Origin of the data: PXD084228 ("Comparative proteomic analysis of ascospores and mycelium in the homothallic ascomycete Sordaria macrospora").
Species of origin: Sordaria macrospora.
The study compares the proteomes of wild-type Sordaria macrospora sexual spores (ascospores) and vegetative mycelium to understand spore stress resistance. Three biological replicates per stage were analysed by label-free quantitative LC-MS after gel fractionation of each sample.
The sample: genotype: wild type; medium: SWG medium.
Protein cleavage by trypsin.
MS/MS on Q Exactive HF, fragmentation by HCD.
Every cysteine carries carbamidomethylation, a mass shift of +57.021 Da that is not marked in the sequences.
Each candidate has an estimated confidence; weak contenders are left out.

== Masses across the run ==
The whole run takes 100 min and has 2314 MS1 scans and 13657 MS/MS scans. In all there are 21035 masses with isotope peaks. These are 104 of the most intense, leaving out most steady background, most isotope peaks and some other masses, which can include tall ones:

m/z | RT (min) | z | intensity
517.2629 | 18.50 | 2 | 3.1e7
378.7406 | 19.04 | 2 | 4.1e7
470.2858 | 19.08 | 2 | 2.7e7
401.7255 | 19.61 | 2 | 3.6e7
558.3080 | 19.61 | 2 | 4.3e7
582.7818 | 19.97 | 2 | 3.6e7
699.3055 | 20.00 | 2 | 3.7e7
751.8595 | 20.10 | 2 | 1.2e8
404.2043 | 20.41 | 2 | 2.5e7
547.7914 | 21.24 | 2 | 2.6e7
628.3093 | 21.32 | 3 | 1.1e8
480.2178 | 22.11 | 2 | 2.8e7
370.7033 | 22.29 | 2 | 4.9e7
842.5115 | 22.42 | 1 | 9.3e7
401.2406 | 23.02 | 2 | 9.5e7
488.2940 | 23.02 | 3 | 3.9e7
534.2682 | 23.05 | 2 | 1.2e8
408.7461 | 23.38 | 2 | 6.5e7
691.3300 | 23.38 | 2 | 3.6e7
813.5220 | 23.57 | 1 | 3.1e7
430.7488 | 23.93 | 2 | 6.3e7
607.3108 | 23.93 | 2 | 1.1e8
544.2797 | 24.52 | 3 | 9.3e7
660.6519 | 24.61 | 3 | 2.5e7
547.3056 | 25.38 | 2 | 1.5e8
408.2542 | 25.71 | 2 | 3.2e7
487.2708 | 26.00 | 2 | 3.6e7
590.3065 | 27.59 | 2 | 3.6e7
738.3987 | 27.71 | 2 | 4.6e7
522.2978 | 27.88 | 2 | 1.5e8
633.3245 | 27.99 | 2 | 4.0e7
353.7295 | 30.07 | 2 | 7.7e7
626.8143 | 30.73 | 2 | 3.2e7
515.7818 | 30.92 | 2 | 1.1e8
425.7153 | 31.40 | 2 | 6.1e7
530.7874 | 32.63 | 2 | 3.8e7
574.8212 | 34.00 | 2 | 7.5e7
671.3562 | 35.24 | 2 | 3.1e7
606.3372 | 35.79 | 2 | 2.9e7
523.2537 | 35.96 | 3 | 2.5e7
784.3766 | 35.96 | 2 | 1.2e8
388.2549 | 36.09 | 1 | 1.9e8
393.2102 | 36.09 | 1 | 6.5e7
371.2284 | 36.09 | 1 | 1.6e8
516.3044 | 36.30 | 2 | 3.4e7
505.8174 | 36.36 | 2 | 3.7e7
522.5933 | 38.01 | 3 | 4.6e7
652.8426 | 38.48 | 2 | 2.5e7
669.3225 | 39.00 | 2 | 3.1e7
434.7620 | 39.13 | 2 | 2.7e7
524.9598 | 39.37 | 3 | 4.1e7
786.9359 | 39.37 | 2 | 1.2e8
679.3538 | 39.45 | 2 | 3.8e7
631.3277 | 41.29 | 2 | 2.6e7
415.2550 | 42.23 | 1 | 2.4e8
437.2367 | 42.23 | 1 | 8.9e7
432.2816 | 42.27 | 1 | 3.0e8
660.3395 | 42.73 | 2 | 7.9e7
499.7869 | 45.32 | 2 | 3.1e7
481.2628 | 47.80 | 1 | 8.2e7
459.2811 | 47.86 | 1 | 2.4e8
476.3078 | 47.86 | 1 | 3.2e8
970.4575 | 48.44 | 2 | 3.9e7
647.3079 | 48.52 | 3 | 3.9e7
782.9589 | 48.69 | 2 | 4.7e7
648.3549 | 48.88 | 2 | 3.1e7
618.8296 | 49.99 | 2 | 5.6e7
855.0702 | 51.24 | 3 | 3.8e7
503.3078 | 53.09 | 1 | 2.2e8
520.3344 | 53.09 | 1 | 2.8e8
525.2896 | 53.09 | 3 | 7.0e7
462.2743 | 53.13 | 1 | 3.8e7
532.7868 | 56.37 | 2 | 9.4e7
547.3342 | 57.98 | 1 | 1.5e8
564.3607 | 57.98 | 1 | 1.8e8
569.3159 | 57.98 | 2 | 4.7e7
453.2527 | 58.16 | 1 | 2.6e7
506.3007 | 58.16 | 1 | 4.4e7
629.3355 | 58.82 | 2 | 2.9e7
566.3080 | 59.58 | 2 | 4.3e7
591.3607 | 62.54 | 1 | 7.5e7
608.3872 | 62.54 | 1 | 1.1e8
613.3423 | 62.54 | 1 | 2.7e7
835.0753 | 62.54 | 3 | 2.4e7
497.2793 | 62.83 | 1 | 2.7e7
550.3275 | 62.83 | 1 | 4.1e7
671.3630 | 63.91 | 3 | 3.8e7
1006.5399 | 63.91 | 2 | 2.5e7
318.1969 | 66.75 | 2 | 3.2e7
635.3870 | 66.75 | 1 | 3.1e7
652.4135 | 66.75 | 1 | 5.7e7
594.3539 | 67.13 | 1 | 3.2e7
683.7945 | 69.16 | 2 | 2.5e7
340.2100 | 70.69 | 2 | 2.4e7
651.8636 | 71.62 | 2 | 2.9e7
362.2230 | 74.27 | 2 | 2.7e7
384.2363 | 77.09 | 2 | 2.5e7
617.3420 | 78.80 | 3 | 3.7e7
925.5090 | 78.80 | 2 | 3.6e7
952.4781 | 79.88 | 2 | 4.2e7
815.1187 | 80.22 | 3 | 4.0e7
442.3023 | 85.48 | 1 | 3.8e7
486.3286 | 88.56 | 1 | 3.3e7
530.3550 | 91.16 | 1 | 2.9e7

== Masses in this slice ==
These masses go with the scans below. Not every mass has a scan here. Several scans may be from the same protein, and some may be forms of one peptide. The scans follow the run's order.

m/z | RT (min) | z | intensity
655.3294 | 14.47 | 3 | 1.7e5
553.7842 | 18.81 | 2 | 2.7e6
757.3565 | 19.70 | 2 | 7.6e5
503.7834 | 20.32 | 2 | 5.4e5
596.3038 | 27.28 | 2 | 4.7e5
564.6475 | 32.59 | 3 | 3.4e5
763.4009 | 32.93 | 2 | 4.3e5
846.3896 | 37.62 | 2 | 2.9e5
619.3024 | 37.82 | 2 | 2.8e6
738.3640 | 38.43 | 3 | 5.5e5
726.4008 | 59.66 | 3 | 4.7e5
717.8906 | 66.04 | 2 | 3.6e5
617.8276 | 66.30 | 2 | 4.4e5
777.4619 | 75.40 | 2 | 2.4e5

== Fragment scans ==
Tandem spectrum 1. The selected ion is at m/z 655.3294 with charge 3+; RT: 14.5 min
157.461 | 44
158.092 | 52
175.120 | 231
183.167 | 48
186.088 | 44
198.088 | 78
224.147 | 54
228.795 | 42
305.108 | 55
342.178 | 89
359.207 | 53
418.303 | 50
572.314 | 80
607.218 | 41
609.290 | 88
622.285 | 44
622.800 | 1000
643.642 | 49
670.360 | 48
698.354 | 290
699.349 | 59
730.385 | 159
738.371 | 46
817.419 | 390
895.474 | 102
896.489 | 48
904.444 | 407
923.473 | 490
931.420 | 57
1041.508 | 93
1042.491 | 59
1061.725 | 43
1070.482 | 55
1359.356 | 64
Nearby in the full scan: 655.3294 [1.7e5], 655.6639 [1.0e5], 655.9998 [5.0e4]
Peptide: NASRPTAPQHSSSAGGVPSR
Assignment confidence: fairly high
Alternatives: none in contention
Protein: LsmAD domain-containing protein (SMACR_04147, A0A8S8ZR90)
Ions assigned:
157.461 | 44 (?)
158.092 | 52 (a2)
175.120 | 231 (y1)
183.167 | 48 (?)
186.088 | 44 (b2)
198.088 | 78 (?)
224.147 | 54 (?)
228.795 | 42 (?)
305.108 | 55 (?)
342.178 | 89 (y3-NH3)
359.207 | 53 (y3)
418.303 | 50 (?)
572.314 | 80 (y6)
607.218 | 41 (?)
609.290 | 88 (b12-NH3^2+)
622.285 | 44 (?)
622.800 | 1000 (?)
643.642 | 49 (?)
670.360 | 48 (?)
698.354 | 290 (b7)
699.349 | 59 (?)
730.385 | 159 (y8)
738.371 | 46 (?)
817.419 | 390 (y9)
895.474 | 102 (a9)
896.489 | 48 (?)
904.444 | 407 (y10)
923.473 | 490 (b9)
931.420 | 57 (?)
1041.508 | 93 (y11)
1042.491 | 59 (?)
1061.725 | 43 (?)
1070.482 | 55 (?)
1359.356 | 64 (?)

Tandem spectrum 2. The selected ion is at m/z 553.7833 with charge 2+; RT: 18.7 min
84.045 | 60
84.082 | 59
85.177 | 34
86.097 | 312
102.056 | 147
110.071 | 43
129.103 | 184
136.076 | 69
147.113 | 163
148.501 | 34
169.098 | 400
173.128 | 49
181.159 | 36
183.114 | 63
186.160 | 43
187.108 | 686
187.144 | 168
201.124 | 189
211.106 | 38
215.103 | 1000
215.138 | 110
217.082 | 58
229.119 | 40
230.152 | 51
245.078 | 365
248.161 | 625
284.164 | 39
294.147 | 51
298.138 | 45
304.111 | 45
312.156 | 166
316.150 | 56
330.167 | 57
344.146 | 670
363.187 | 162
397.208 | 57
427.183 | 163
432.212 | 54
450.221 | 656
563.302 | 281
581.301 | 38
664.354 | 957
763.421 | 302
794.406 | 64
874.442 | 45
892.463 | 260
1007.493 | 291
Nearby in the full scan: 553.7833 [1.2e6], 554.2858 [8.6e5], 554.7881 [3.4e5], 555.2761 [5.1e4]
Peptide: VDEVTISDTK
Assignment confidence: high
Alternatives: none in contention
Protein: Uncharacterized protein (SMACR_05542, A0A8S9A1P9)
Ions assigned:
84.045 | 60 (E-H2O immonium)
84.082 | 59 (K-NH3 immonium)
85.177 | 34 (?)
86.097 | 312 (L/I immonium)
102.056 | 147 (E immonium)
110.071 | 43 (?)
129.103 | 184 (y1-H2O)
136.076 | 69 (?)
147.113 | 163 (y1)
148.501 | 34 (?)
169.098 | 400 (?)
173.128 | 49 (int. VT-CO)
181.159 | 36 (?)
183.114 | 63 (int. VT-H2O)
186.160 | 43 (?)
187.108 | 686 (a2)
187.144 | 168 (int. TI-CO)
201.124 | 189 (int. VT)
211.106 | 38 (int. EV-H2O)
215.103 | 1000 (b2)
215.138 | 110 (int. TI)
217.082 | 58 (int. DT)
229.119 | 40 (int. EV)
230.152 | 51 (y2-H2O)
245.078 | 365 (int. DE)
248.161 | 625 (y2)
284.164 | 39 (?)
294.147 | 51 (?)
298.138 | 45 (?)
304.111 | 45 (?)
312.156 | 166 (int. EVT-H2O)
316.150 | 56 (a3)
330.167 | 57 (int. EVT)
344.146 | 670 (b3)
363.187 | 162 (y3)
397.208 | 57 (?)
427.183 | 163 (?)
432.212 | 54 (y4-H2O)
450.221 | 656 (y4)
563.302 | 281 (y5)
581.301 | 38 (?)
664.354 | 957 (y6)
763.421 | 302 (y7)
794.406 | 64 (?)
874.442 | 45 (?)
892.463 | 260 (y8)
1007.493 | 291 (y9)

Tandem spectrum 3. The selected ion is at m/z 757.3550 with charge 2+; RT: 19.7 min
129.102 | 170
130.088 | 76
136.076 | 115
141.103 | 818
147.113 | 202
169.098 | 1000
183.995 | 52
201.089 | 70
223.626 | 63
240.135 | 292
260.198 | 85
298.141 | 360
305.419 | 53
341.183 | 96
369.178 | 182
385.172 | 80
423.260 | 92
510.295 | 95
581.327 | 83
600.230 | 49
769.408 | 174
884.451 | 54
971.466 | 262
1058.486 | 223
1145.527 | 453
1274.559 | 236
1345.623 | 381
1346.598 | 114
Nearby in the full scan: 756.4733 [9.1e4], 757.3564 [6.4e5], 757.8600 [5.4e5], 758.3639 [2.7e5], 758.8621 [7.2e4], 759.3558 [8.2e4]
Peptide: APAESSSDSTASYLK
Assignment confidence: high
Alternatives: none in contention
Protein: Glutamine synthetase (SMACR_05987, A0A8S8ZW67)
Ions assigned:
129.102 | 170 (y1-H2O)
130.088 | 76 (y1-NH3)
136.076 | 115 (Y immonium)
141.103 | 818 (a2)
147.113 | 202 (y1)
169.098 | 1000 (b2)
183.995 | 52 (?)
201.089 | 70 (int. AE)
223.626 | 63 (?)
240.135 | 292 (b3)
260.198 | 85 (y2)
298.141 | 360 (int. PAE)
305.419 | 53 (?)
341.183 | 96 (a4)
369.178 | 182 (b4)
385.172 | 80 (int. PAES)
423.260 | 92 (y3)
510.295 | 95 (y4)
581.327 | 83 (y5)
600.230 | 49 (?)
769.408 | 174 (y7)
884.451 | 54 (y8)
971.466 | 262 (y9)
1058.486 | 223 (y10)
1145.527 | 453 (y11)
1274.559 | 236 (y12)
1345.623 | 381 (y13)
1346.598 | 114 (?)

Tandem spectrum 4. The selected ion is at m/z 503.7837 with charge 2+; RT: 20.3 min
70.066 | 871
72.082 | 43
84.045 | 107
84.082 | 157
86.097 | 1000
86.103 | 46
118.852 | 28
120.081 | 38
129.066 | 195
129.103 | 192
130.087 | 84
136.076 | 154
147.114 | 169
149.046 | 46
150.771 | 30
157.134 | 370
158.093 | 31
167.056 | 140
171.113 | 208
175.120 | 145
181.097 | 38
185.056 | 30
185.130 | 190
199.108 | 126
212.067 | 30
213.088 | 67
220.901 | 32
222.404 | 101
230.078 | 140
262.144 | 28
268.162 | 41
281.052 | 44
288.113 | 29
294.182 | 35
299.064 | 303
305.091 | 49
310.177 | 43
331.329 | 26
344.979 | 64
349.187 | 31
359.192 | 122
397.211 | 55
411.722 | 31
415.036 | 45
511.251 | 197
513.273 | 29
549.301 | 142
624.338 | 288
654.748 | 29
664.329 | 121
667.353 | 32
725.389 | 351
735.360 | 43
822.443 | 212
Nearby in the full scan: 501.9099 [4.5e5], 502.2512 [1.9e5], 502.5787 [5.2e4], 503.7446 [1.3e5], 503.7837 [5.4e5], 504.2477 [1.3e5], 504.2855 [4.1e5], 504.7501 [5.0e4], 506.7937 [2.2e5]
Peptide: IAPTINSYK
Assignment confidence: high
Alternatives: none in contention
Protein: Glutamine synthetase (SMACR_05987, A0A8S8ZW67)
Ions assigned:
70.066 | 871 (P immonium)
72.082 | 43 (?)
84.045 | 107 (?)
84.082 | 157 (K-NH3 immonium)
86.097 | 1000 (L/I immonium)
86.103 | 46 (?)
118.852 | 28 (?)
120.081 | 38 (?)
129.066 | 195 (?)
129.103 | 192 (y1-H2O)
130.087 | 84 (y1-NH3)
136.076 | 154 (Y immonium)
147.114 | 169 (y1)
149.046 | 46 (?)
150.771 | 30 (?)
157.134 | 370 (a2)
158.093 | 31 (?)
167.056 | 140 (?)
171.113 | 208 (int. PT-CO)
175.120 | 145 (?)
181.097 | 38 (int. PT-H2O)
185.056 | 30 (?)
185.130 | 190 (b2)
199.108 | 126 (int. PT)
212.067 | 30 (?)
213.088 | 67 (?)
220.901 | 32 (?)
222.404 | 101 (?)
230.078 | 140 (?)
262.144 | 28 (?)
268.162 | 41 (?)
281.052 | 44 (?)
288.113 | 29 (?)
294.182 | 35 (?)
299.064 | 303 (?)
305.091 | 49 (?)
310.177 | 43 (y2)
331.329 | 26 (?)
344.979 | 64 (?)
349.187 | 31 (?)
359.192 | 122 (?)
397.211 | 55 (y3)
411.722 | 31 (y7^2+)
415.036 | 45 (?)
511.251 | 197 (y4)
513.273 | 29 (int. PTINS)
549.301 | 142 (?)
624.338 | 288 (y5)
654.748 | 29 (?)
664.329 | 121 (?)
667.353 | 32 (?)
725.389 | 351 (y6)
735.360 | 43 (?)
822.443 | 212 (y7)

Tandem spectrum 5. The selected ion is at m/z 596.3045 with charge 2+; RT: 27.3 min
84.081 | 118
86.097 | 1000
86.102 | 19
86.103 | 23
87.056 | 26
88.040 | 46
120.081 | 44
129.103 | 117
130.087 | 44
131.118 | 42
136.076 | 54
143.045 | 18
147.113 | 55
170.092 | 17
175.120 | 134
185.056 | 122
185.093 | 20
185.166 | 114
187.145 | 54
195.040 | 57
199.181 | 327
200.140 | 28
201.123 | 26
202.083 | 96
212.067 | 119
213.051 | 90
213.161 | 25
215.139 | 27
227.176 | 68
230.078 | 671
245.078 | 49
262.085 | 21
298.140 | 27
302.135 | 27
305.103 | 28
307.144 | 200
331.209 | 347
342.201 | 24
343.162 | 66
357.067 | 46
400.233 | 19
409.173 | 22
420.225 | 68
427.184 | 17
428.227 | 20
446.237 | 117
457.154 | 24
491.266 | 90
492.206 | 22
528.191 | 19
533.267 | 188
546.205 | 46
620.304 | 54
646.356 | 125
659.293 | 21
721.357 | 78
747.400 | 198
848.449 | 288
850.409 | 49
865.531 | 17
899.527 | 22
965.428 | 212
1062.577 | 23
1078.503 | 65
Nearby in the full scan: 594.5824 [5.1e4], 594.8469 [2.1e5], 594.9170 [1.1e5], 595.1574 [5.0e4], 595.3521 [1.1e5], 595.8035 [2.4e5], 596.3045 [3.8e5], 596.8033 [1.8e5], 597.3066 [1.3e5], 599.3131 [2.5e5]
Peptide: ILDETEALCK
Assignment confidence: high
Alternatives: none in contention
Protein: Serine/threonine-protein phosphatase 2A activator (SMACR_02986, A0A8S8ZUS2)
Ions assigned:
84.081 | 118 (K-NH3 immonium)
86.097 | 1000 (L/I immonium)
86.102 | 19 (?)
86.103 | 23 (?)
87.056 | 26 (?)
88.040 | 46 (D immonium)
120.081 | 44 (?)
129.103 | 117 (y1-H2O)
130.087 | 44 (y1-NH3)
131.118 | 42 (?)
136.076 | 54 (?)
143.045 | 18 (?)
147.113 | 55 (y1)
170.092 | 17 (?)
175.120 | 134 (?)
185.056 | 122 (?)
185.093 | 20 (?)
185.166 | 114 (?)
187.145 | 54 (?)
195.040 | 57 (?)
199.181 | 327 (a2)
200.140 | 28 (?)
201.123 | 26 (?)
202.083 | 96 (?)
212.067 | 119 (?)
213.051 | 90 (?)
213.161 | 25 (?)
215.139 | 27 (?)
227.176 | 68 (b2)
230.078 | 671 (?)
245.078 | 49 (?)
262.085 | 21 (?)
298.140 | 27 (?)
302.135 | 27 (int. TEA)
305.103 | 28 (?)
307.144 | 200 (y2)
331.209 | 347 (?)
342.201 | 24 (b3)
343.162 | 66 (?)
357.067 | 46 (?)
400.233 | 19 (?)
409.173 | 22 (?)
420.225 | 68 (y3)
427.184 | 17 (?)
428.227 | 20 (?)
446.237 | 117 (?)
457.154 | 24 (?)
491.266 | 90 (y4)
492.206 | 22 (?)
528.191 | 19 (?)
533.267 | 188 (?)
546.205 | 46 (?)
620.304 | 54 (y5)
646.356 | 125 (?)
659.293 | 21 (?)
721.357 | 78 (y6)
747.400 | 198 (?)
848.449 | 288 (?)
850.409 | 49 (y7)
865.531 | 17 (?)
899.527 | 22 (?)
965.428 | 212 (y8)
1062.577 | 23 (?)
1078.503 | 65 (y9)

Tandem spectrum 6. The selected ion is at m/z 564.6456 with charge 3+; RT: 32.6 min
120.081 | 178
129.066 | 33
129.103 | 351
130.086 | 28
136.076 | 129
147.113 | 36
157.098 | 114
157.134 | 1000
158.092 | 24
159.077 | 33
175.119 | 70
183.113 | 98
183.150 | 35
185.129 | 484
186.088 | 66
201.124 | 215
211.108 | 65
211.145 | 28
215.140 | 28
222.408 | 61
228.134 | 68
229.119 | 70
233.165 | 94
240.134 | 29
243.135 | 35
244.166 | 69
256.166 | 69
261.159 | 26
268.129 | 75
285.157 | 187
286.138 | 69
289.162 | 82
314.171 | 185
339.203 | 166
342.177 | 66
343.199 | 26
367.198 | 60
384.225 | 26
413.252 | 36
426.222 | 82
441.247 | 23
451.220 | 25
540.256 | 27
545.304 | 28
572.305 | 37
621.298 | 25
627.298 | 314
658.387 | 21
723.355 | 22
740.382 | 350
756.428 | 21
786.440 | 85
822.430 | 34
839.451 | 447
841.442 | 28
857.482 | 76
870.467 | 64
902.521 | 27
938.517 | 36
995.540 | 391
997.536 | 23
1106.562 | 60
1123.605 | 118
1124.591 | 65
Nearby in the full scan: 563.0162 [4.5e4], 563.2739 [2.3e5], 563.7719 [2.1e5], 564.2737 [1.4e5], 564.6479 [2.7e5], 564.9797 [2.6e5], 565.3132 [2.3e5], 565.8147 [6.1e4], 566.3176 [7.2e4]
Peptide: AIEVGVQGVVLSNHGGR
Assignment confidence: high
Alternatives: none in contention
Protein: L-lactate dehydrogenase (cytochrome) (SMACR_00944, A0A8S8ZPE8)
Ions assigned:
120.081 | 178 (?)
129.066 | 33 (?)
129.103 | 351 (int. VG-CO)
130.086 | 28 (?)
136.076 | 129 (?)
147.113 | 36 (?)
157.098 | 114 (int. VG)
157.134 | 1000 (a2)
158.092 | 24 (y1-NH3)
159.077 | 33 (?)
175.119 | 70 (y1)
183.113 | 98 (int. LS-H2O)
183.150 | 35 (?)
185.129 | 484 (b2)
186.088 | 66 (int. QG)
201.124 | 215 (int. LS)
211.108 | 65 (int. EV-H2O)
211.145 | 28 (?)
215.140 | 28 (int. IE-CO)
222.408 | 61 (?)
228.134 | 68 (int. VQ)
229.119 | 70 (int. EV)
233.165 | 94 (?)
240.134 | 29 (?)
243.135 | 35 (int. IE)
244.166 | 69 (?)
256.166 | 69 (int. VGV)
261.159 | 26 (?)
268.129 | 75 (int. EVG-H2O)
285.157 | 187 (int. GVQ)
286.138 | 69 (int. EVG)
289.162 | 82 (y3)
314.171 | 185 (b3)
339.203 | 166 (?)
342.177 | 66 (int. GVQG)
343.199 | 26 (?)
367.198 | 60 (?)
384.225 | 26 (int. VGVQ)
413.252 | 36 (?)
426.222 | 82 (y4)
441.247 | 23 (?)
451.220 | 25 (?)
540.256 | 27 (?)
545.304 | 28 (?)
572.305 | 37 (?)
621.298 | 25 (?)
627.298 | 314 (y6)
658.387 | 21 (?)
723.355 | 22 (y7-NH3)
740.382 | 350 (y7)
756.428 | 21 (?)
786.440 | 85 (?)
822.430 | 34 (y8-NH3)
839.451 | 447 (y8)
841.442 | 28 (?)
857.482 | 76 (?)
870.467 | 64 (?)
902.521 | 27 (?)
938.517 | 36 (y9)
995.540 | 391 (y10)
997.536 | 23 (?)
1106.562 | 60 (?)
1123.605 | 118 (y11)
1124.591 | 65 (?)

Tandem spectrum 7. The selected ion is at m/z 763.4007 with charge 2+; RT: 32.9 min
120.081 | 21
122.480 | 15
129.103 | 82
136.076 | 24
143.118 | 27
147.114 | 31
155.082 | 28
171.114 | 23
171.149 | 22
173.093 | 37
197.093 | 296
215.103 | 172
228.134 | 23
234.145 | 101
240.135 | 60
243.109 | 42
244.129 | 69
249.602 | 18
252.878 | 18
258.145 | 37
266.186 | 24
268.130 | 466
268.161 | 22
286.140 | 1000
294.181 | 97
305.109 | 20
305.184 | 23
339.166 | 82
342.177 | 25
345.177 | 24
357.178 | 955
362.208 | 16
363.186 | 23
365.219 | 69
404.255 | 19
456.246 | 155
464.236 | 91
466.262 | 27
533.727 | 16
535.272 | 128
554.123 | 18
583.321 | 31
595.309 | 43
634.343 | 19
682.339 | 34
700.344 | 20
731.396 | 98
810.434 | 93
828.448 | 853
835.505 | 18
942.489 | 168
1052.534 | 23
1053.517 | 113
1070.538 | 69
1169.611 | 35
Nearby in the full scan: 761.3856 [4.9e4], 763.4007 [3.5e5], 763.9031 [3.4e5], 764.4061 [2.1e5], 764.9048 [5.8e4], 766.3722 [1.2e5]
Peptide: (+42.01)-ATAAVQNPPVATESK
Assignment confidence: high
Alternatives: none in contention
Protein: YAG7-like dimerisation domain-containing protein (SMACR_08269, A0A8S8ZRD1)
Ions assigned:
120.081 | 21 (?)
122.480 | 15 (?)
129.103 | 82 (y1-H2O)
136.076 | 24 (?)
143.118 | 27 (int. AV-CO)
147.114 | 31 (y1)
155.082 | 28 (int. TA-H2O)
171.114 | 23 (int. AV)
171.149 | 22 (?)
173.093 | 37 (int. TA)
197.093 | 296 (b2-H2O)
215.103 | 172 (b2)
228.134 | 23 (int. VQ)
234.145 | 101 (y2)
240.135 | 60 (?)
243.109 | 42 (int. QN)
244.129 | 69 (int. TAA)
249.602 | 18 (?)
252.878 | 18 (?)
258.145 | 37 (a3)
266.186 | 24 (?)
268.130 | 466 (b3-H2O)
268.161 | 22 (?)
286.140 | 1000 (b3)
294.181 | 97 (int. PPV)
305.109 | 20 (?)
305.184 | 23 (?)
339.166 | 82 (b4-H2O)
342.177 | 25 (int. VQN)
345.177 | 24 (y3-H2O)
357.178 | 955 (b4)
362.208 | 16 (?)
363.186 | 23 (y3)
365.219 | 69 (int. PPVA)
404.255 | 19 (?)
456.246 | 155 (b5)
464.236 | 91 (y4)
466.262 | 27 (?)
533.727 | 16 (?)
535.272 | 128 (y5)
554.123 | 18 (?)
583.321 | 31 (?)
595.309 | 43 (int. PPVATE)
634.343 | 19 (y6)
682.339 | 34 (?)
700.344 | 20 (?)
731.396 | 98 (y7)
810.434 | 93 (y8-H2O)
828.448 | 853 (y8)
835.505 | 18 (?)
942.489 | 168 (y9)
1052.534 | 23 (y10-H2O)
1053.517 | 113 (y10-NH3)
1070.538 | 69 (?)
1169.611 | 35 (y11)

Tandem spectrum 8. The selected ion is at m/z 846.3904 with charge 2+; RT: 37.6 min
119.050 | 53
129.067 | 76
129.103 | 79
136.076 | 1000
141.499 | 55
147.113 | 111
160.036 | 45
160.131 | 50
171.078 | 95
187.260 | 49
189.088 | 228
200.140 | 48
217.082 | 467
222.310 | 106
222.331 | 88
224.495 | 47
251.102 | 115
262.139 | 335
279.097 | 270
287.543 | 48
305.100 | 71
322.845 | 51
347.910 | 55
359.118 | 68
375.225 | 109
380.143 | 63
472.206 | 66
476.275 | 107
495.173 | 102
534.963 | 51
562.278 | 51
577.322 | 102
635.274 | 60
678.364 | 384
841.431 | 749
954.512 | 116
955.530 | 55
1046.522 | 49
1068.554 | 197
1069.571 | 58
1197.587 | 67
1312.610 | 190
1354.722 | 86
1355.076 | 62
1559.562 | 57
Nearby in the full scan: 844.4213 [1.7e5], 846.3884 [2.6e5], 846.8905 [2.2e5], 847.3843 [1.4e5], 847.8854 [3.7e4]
Peptide: TDYDENIYTTTIDK
Assignment confidence: high
Alternatives: none in contention
Protein: LsmAD domain-containing protein (SMACR_04147, A0A8S8ZR90)
Ions assigned:
119.050 | 53 (?)
129.067 | 76 (?)
129.103 | 79 (y1-H2O)
136.076 | 1000 (Y immonium)
141.499 | 55 (?)
147.113 | 111 (y1)
160.036 | 45 (?)
160.131 | 50 (?)
171.078 | 95 (?)
187.260 | 49 (?)
189.088 | 228 (a2)
200.140 | 48 (?)
217.082 | 467 (b2)
222.310 | 106 (?)
222.331 | 88 (?)
224.495 | 47 (?)
251.102 | 115 (int. DY-CO)
262.139 | 335 (y2)
279.097 | 270 (int. DY)
287.543 | 48 (?)
305.100 | 71 (?)
322.845 | 51 (?)
347.910 | 55 (?)
359.118 | 68 (int. DEN)
375.225 | 109 (y3)
380.143 | 63 (b3)
472.206 | 66 (int. DENI)
476.275 | 107 (y4)
495.173 | 102 (b4)
534.963 | 51 (?)
562.278 | 51 (?)
577.322 | 102 (y5)
635.274 | 60 (?)
678.364 | 384 (y6)
841.431 | 749 (y7)
954.512 | 116 (y8)
955.530 | 55 (?)
1046.522 | 49 (?)
1068.554 | 197 (y9)
1069.571 | 58 (?)
1197.587 | 67 (y10)
1312.610 | 190 (y11)
1354.722 | 86 (?)
1355.076 | 62 (?)
1559.562 | 57 (?)

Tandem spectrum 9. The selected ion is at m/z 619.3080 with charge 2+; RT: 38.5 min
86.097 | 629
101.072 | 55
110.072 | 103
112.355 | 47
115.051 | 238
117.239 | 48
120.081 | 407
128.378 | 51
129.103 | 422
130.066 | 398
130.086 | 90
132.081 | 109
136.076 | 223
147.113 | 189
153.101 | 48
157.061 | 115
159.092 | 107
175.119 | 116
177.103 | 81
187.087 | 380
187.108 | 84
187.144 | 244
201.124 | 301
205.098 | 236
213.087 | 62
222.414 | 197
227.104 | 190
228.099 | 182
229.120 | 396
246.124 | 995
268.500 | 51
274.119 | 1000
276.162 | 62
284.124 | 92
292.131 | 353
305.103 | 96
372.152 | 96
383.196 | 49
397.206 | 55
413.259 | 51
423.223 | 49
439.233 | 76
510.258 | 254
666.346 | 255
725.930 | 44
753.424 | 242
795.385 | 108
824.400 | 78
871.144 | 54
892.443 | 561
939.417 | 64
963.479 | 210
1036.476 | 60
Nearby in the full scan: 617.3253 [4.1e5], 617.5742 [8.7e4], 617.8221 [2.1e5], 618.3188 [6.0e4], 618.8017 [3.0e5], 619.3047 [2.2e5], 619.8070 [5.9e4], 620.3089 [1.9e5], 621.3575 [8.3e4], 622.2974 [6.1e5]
Peptide: not identified
Seems to contain ions of: SWAPEGVSFEK [z=2] - y1 147.113, b2 274.119, y3 423.223, y4 510.258, y6 666.346, y7 795.385, y8 892.443, y9 963.479

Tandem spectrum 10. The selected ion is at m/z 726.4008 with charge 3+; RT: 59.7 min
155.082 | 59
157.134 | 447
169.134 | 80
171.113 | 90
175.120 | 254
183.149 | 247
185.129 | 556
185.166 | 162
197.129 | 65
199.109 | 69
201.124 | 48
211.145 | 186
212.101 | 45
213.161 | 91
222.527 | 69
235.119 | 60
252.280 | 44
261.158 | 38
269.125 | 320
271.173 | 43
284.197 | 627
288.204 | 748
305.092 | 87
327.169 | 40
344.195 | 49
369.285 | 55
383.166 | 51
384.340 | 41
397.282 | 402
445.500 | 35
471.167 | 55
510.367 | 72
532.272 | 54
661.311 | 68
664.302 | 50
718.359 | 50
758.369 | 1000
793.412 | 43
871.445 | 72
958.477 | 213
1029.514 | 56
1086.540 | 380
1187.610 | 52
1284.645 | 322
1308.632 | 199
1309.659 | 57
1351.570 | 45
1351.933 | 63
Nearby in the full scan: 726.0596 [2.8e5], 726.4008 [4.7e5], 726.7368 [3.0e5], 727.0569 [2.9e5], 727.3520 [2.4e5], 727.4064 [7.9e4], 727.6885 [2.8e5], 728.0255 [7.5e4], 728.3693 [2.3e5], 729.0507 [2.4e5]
Peptide: none found

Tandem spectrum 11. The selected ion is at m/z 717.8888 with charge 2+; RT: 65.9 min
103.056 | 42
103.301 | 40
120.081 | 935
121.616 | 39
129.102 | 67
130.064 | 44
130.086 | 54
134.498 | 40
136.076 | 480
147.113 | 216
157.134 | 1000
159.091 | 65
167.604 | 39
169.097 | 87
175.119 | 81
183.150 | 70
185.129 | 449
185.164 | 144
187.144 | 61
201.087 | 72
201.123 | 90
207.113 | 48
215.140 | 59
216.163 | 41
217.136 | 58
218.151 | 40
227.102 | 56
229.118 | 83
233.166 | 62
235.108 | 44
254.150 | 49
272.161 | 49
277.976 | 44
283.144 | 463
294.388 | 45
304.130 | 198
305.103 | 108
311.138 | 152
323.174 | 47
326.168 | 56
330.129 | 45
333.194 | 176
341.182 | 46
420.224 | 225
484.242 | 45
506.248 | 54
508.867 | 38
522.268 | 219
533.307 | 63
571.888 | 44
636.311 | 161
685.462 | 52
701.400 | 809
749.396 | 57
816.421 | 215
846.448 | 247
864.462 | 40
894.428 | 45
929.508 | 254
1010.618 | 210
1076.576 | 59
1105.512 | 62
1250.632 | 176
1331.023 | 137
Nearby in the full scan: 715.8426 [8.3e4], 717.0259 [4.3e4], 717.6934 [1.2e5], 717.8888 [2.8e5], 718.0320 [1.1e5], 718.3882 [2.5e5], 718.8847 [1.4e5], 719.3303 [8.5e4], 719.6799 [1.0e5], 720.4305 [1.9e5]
Peptide: AISSFIDPALSWK
Assignment confidence: high
Alternatives: none in contention
Protein: L-lactate dehydrogenase (cytochrome) (SMACR_00944, A0A8S8ZPE8)
Ions assigned:
103.056 | 42 (?)
103.301 | 40 (?)
120.081 | 935 (F immonium)
121.616 | 39 (?)
129.102 | 67 (y1-H2O)
130.064 | 44 (?)
130.086 | 54 (y1-NH3)
134.498 | 40 (?)
136.076 | 480 (?)
147.113 | 216 (y1)
157.134 | 1000 (a2)
159.091 | 65 (W immonium)
167.604 | 39 (?)
169.097 | 87 (int. PA)
175.119 | 81 (?)
183.150 | 70 (?)
185.129 | 449 (b2)
185.164 | 144 (?)
187.144 | 61 (?)
201.087 | 72 (?)
201.123 | 90 (int. IS)
207.113 | 48 (int. SF-CO)
215.140 | 59 (?)
216.163 | 41 (?)
217.136 | 58 (?)
218.151 | 40 (?)
227.102 | 56 (?)
229.118 | 83 (int. ID)
233.166 | 62 (?)
235.108 | 44 (int. SF)
254.150 | 49 (b3-H2O)
272.161 | 49 (b3)
277.976 | 44 (?)
283.144 | 463 (?)
294.388 | 45 (?)
304.130 | 198 (?)
305.103 | 108 (?)
311.138 | 152 (?)
323.174 | 47 (?)
326.168 | 56 (int. IDP)
330.129 | 45 (?)
333.194 | 176 (y2)
341.182 | 46 (b4-H2O)
420.224 | 225 (y3)
484.242 | 45 (?)
506.248 | 54 (?)
508.867 | 38 (?)
522.268 | 219 (?)
533.307 | 63 (y4)
571.888 | 44 (?)
636.311 | 161 (?)
685.462 | 52 (?)
701.400 | 809 (y6)
749.396 | 57 (?)
816.421 | 215 (y7)
846.448 | 247 (?)
864.462 | 40 (?)
894.428 | 45 (?)
929.508 | 254 (y8)
1010.618 | 210 (?)
1076.576 | 59 (y9)
1105.512 | 62 (?)
1250.632 | 176 (y11)
1331.023 | 137 (?)

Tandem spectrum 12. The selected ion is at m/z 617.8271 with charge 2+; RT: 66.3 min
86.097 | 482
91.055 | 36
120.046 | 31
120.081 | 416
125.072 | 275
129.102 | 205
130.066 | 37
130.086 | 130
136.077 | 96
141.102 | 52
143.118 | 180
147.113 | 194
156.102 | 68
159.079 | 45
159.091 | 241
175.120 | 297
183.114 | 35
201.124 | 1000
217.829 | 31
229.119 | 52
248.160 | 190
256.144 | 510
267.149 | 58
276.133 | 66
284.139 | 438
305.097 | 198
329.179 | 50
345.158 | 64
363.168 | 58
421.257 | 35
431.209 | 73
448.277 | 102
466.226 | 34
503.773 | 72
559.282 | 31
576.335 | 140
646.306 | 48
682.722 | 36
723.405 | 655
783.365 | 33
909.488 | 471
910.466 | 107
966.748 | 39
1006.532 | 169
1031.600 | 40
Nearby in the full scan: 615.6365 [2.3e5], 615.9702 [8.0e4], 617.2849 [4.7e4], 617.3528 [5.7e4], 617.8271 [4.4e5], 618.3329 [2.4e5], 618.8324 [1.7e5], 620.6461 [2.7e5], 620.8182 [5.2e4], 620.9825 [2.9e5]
Peptide: DIPWFQSITK
Assignment confidence: high
Alternatives: none in contention
Protein: L-lactate dehydrogenase (cytochrome) (SMACR_00944, A0A8S8ZPE8)
Ions assigned:
86.097 | 482 (L/I immonium)
91.055 | 36 (?)
120.046 | 31 (?)
120.081 | 416 (F immonium)
125.072 | 275 (?)
129.102 | 205 (y1-H2O)
130.066 | 37 (?)
130.086 | 130 (y1-NH3)
136.077 | 96 (?)
141.102 | 52 (?)
143.118 | 180 (?)
147.113 | 194 (y1)
156.102 | 68 (?)
159.079 | 45 (?)
159.091 | 241 (W immonium)
175.120 | 297 (?)
183.114 | 35 (?)
201.124 | 1000 (a2)
217.829 | 31 (?)
229.119 | 52 (b2)
248.160 | 190 (y2)
256.144 | 510 (int. PW-CO)
267.149 | 58 (?)
276.133 | 66 (int. FQ)
284.139 | 438 (int. PW)
305.097 | 198 (?)
329.179 | 50 (?)
345.158 | 64 (int. FQS-H2O)
363.168 | 58 (int. FQS)
421.257 | 35 (?)
431.209 | 73 (int. PWF)
448.277 | 102 (y4)
466.226 | 34 (?)
503.773 | 72 (y8^2+)
559.282 | 31 (?)
576.335 | 140 (y5)
646.306 | 48 (?)
682.722 | 36 (?)
723.405 | 655 (y6)
783.365 | 33 (?)
909.488 | 471 (y7)
910.466 | 107 (?)
966.748 | 39 (?)
1006.532 | 169 (y8)
1031.600 | 40 (?)

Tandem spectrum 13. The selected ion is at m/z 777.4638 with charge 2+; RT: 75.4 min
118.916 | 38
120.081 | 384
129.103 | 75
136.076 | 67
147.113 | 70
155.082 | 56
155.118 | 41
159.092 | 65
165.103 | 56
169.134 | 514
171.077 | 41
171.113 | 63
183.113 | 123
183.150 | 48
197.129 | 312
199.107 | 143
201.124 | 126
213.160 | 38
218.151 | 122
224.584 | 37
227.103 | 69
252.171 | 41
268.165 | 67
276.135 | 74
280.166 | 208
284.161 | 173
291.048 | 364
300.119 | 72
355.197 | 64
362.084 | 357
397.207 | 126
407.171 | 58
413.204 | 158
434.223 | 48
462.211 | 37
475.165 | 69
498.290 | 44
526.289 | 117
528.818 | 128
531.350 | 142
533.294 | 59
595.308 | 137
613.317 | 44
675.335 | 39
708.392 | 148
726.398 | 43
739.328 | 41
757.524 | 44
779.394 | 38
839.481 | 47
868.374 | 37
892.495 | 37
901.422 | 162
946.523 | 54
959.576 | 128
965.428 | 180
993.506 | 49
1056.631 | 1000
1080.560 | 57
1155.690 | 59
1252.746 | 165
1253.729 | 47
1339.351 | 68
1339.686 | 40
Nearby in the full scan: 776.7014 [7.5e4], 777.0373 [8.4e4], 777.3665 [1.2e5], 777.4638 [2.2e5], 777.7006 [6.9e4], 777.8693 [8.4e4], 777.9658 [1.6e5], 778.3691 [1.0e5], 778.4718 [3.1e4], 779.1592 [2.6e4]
Peptide: LSTPVPSDLISIIAK
Assignment confidence: high
Alternatives: none in contention
Protein: LsmAD domain-containing protein (SMACR_04147, A0A8S8ZR90)
Ions assigned:
118.916 | 38 (?)
120.081 | 384 (?)
129.103 | 75 (y1-H2O)
136.076 | 67 (?)
147.113 | 70 (y1)
155.082 | 56 (?)
155.118 | 41 (?)
159.092 | 65 (?)
165.103 | 56 (?)
169.134 | 514 (?)
171.077 | 41 (?)
171.113 | 63 (?)
183.113 | 123 (b2-H2O)
183.150 | 48 (?)
197.129 | 312 (?)
199.107 | 143 (?)
201.124 | 126 (b2)
213.160 | 38 (?)
218.151 | 122 (y2)
224.584 | 37 (?)
227.103 | 69 (?)
252.171 | 41 (?)
268.165 | 67 (?)
276.135 | 74 (?)
280.166 | 208 (?)
284.161 | 173 (b3-H2O)
291.048 | 364 (?)
300.119 | 72 (int. PSD)
355.197 | 64 (?)
362.084 | 357 (?)
397.207 | 126 (?)
407.171 | 58 (?)
413.204 | 158 (int. PSDL)
434.223 | 48 (?)
462.211 | 37 (?)
475.165 | 69 (?)
498.290 | 44 (b5)
526.289 | 117 (int. PSDLI)
528.818 | 128 (y10^2+)
531.350 | 142 (y5)
533.294 | 59 (?)
595.308 | 137 (?)
613.317 | 44 (int. PSDLIS)
675.335 | 39 (?)
708.392 | 148 (?)
726.398 | 43 (?)
739.328 | 41 (?)
757.524 | 44 (y7)
779.394 | 38 (b8-H2O)
839.481 | 47 (?)
868.374 | 37 (?)
892.495 | 37 (?)
901.422 | 162 (?)
946.523 | 54 (?)
959.576 | 128 (y9)
965.428 | 180 (?)
993.506 | 49 (?)
1056.631 | 1000 (y10)
1080.560 | 57 (?)
1155.690 | 59 (y11)
1252.746 | 165 (y12)
1253.729 | 47 (?)
1339.351 | 68 (?)
1339.686 | 40 (?)

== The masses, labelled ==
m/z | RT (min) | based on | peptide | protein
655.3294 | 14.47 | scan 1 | NASRPTAPQHSSSAGGVPSR | LsmAD domain-containing protein (A0A8S8ZR90)
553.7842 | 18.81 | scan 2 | VDEVTISDTK | Uncharacterized protein (A0A8S9A1P9)
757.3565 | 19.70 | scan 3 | APAESSSDSTASYLK | Glutamine synthetase (A0A8S8ZW67)
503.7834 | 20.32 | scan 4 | IAPTINSYK | Glutamine synthetase (A0A8S8ZW67)
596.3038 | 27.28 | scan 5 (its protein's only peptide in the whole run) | ILDETEALCK | Serine/threonine-protein phosphatase 2A activator (A0A8S8ZUS2) (rests on one peptide)
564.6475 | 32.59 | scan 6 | AIEVGVQGVVLSNHGGR | L-lactate dehydrogenase (cytochrome) (A0A8S8ZPE8)
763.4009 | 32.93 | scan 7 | (+42.01)-ATAAVQNPPVATESK | YAG7-like dimerisation domain-containing protein (A0A8S8ZRD1)
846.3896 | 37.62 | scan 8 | TDYDENIYTTTIDK | LsmAD domain-containing protein (A0A8S8ZR90)
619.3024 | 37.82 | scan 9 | unlabelled | -
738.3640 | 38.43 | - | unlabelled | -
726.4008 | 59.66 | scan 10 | unlabelled | -
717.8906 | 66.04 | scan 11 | AISSFIDPALSWK | L-lactate dehydrogenase (cytochrome) (A0A8S8ZPE8)
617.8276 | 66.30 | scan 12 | DIPWFQSITK | L-lactate dehydrogenase (cytochrome) (A0A8S8ZPE8)
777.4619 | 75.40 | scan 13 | LSTPVPSDLISIIAK | LsmAD domain-containing protein (A0A8S8ZR90)

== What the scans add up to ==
- Scans 1, 8 and 13: 3 peptides of LsmAD domain-containing protein (SMACR_04147, A0A8S8ZR90). These scans cover residues 99-112, 340-354 and 415-434 of its 895 residues.
- Scans 3 and 4: 2 peptides of Glutamine synthetase (SMACR_05987, A0A8S8ZW67). These scans cover residues 135-149 and 307-315 of its 463 residues.
- Scans 6, 11 and 12: 3 peptides of L-lactate dehydrogenase (cytochrome) (SMACR_00944, A0A8S8ZPE8). These scans cover residues 305-327 and 344-360 of its 501 residues.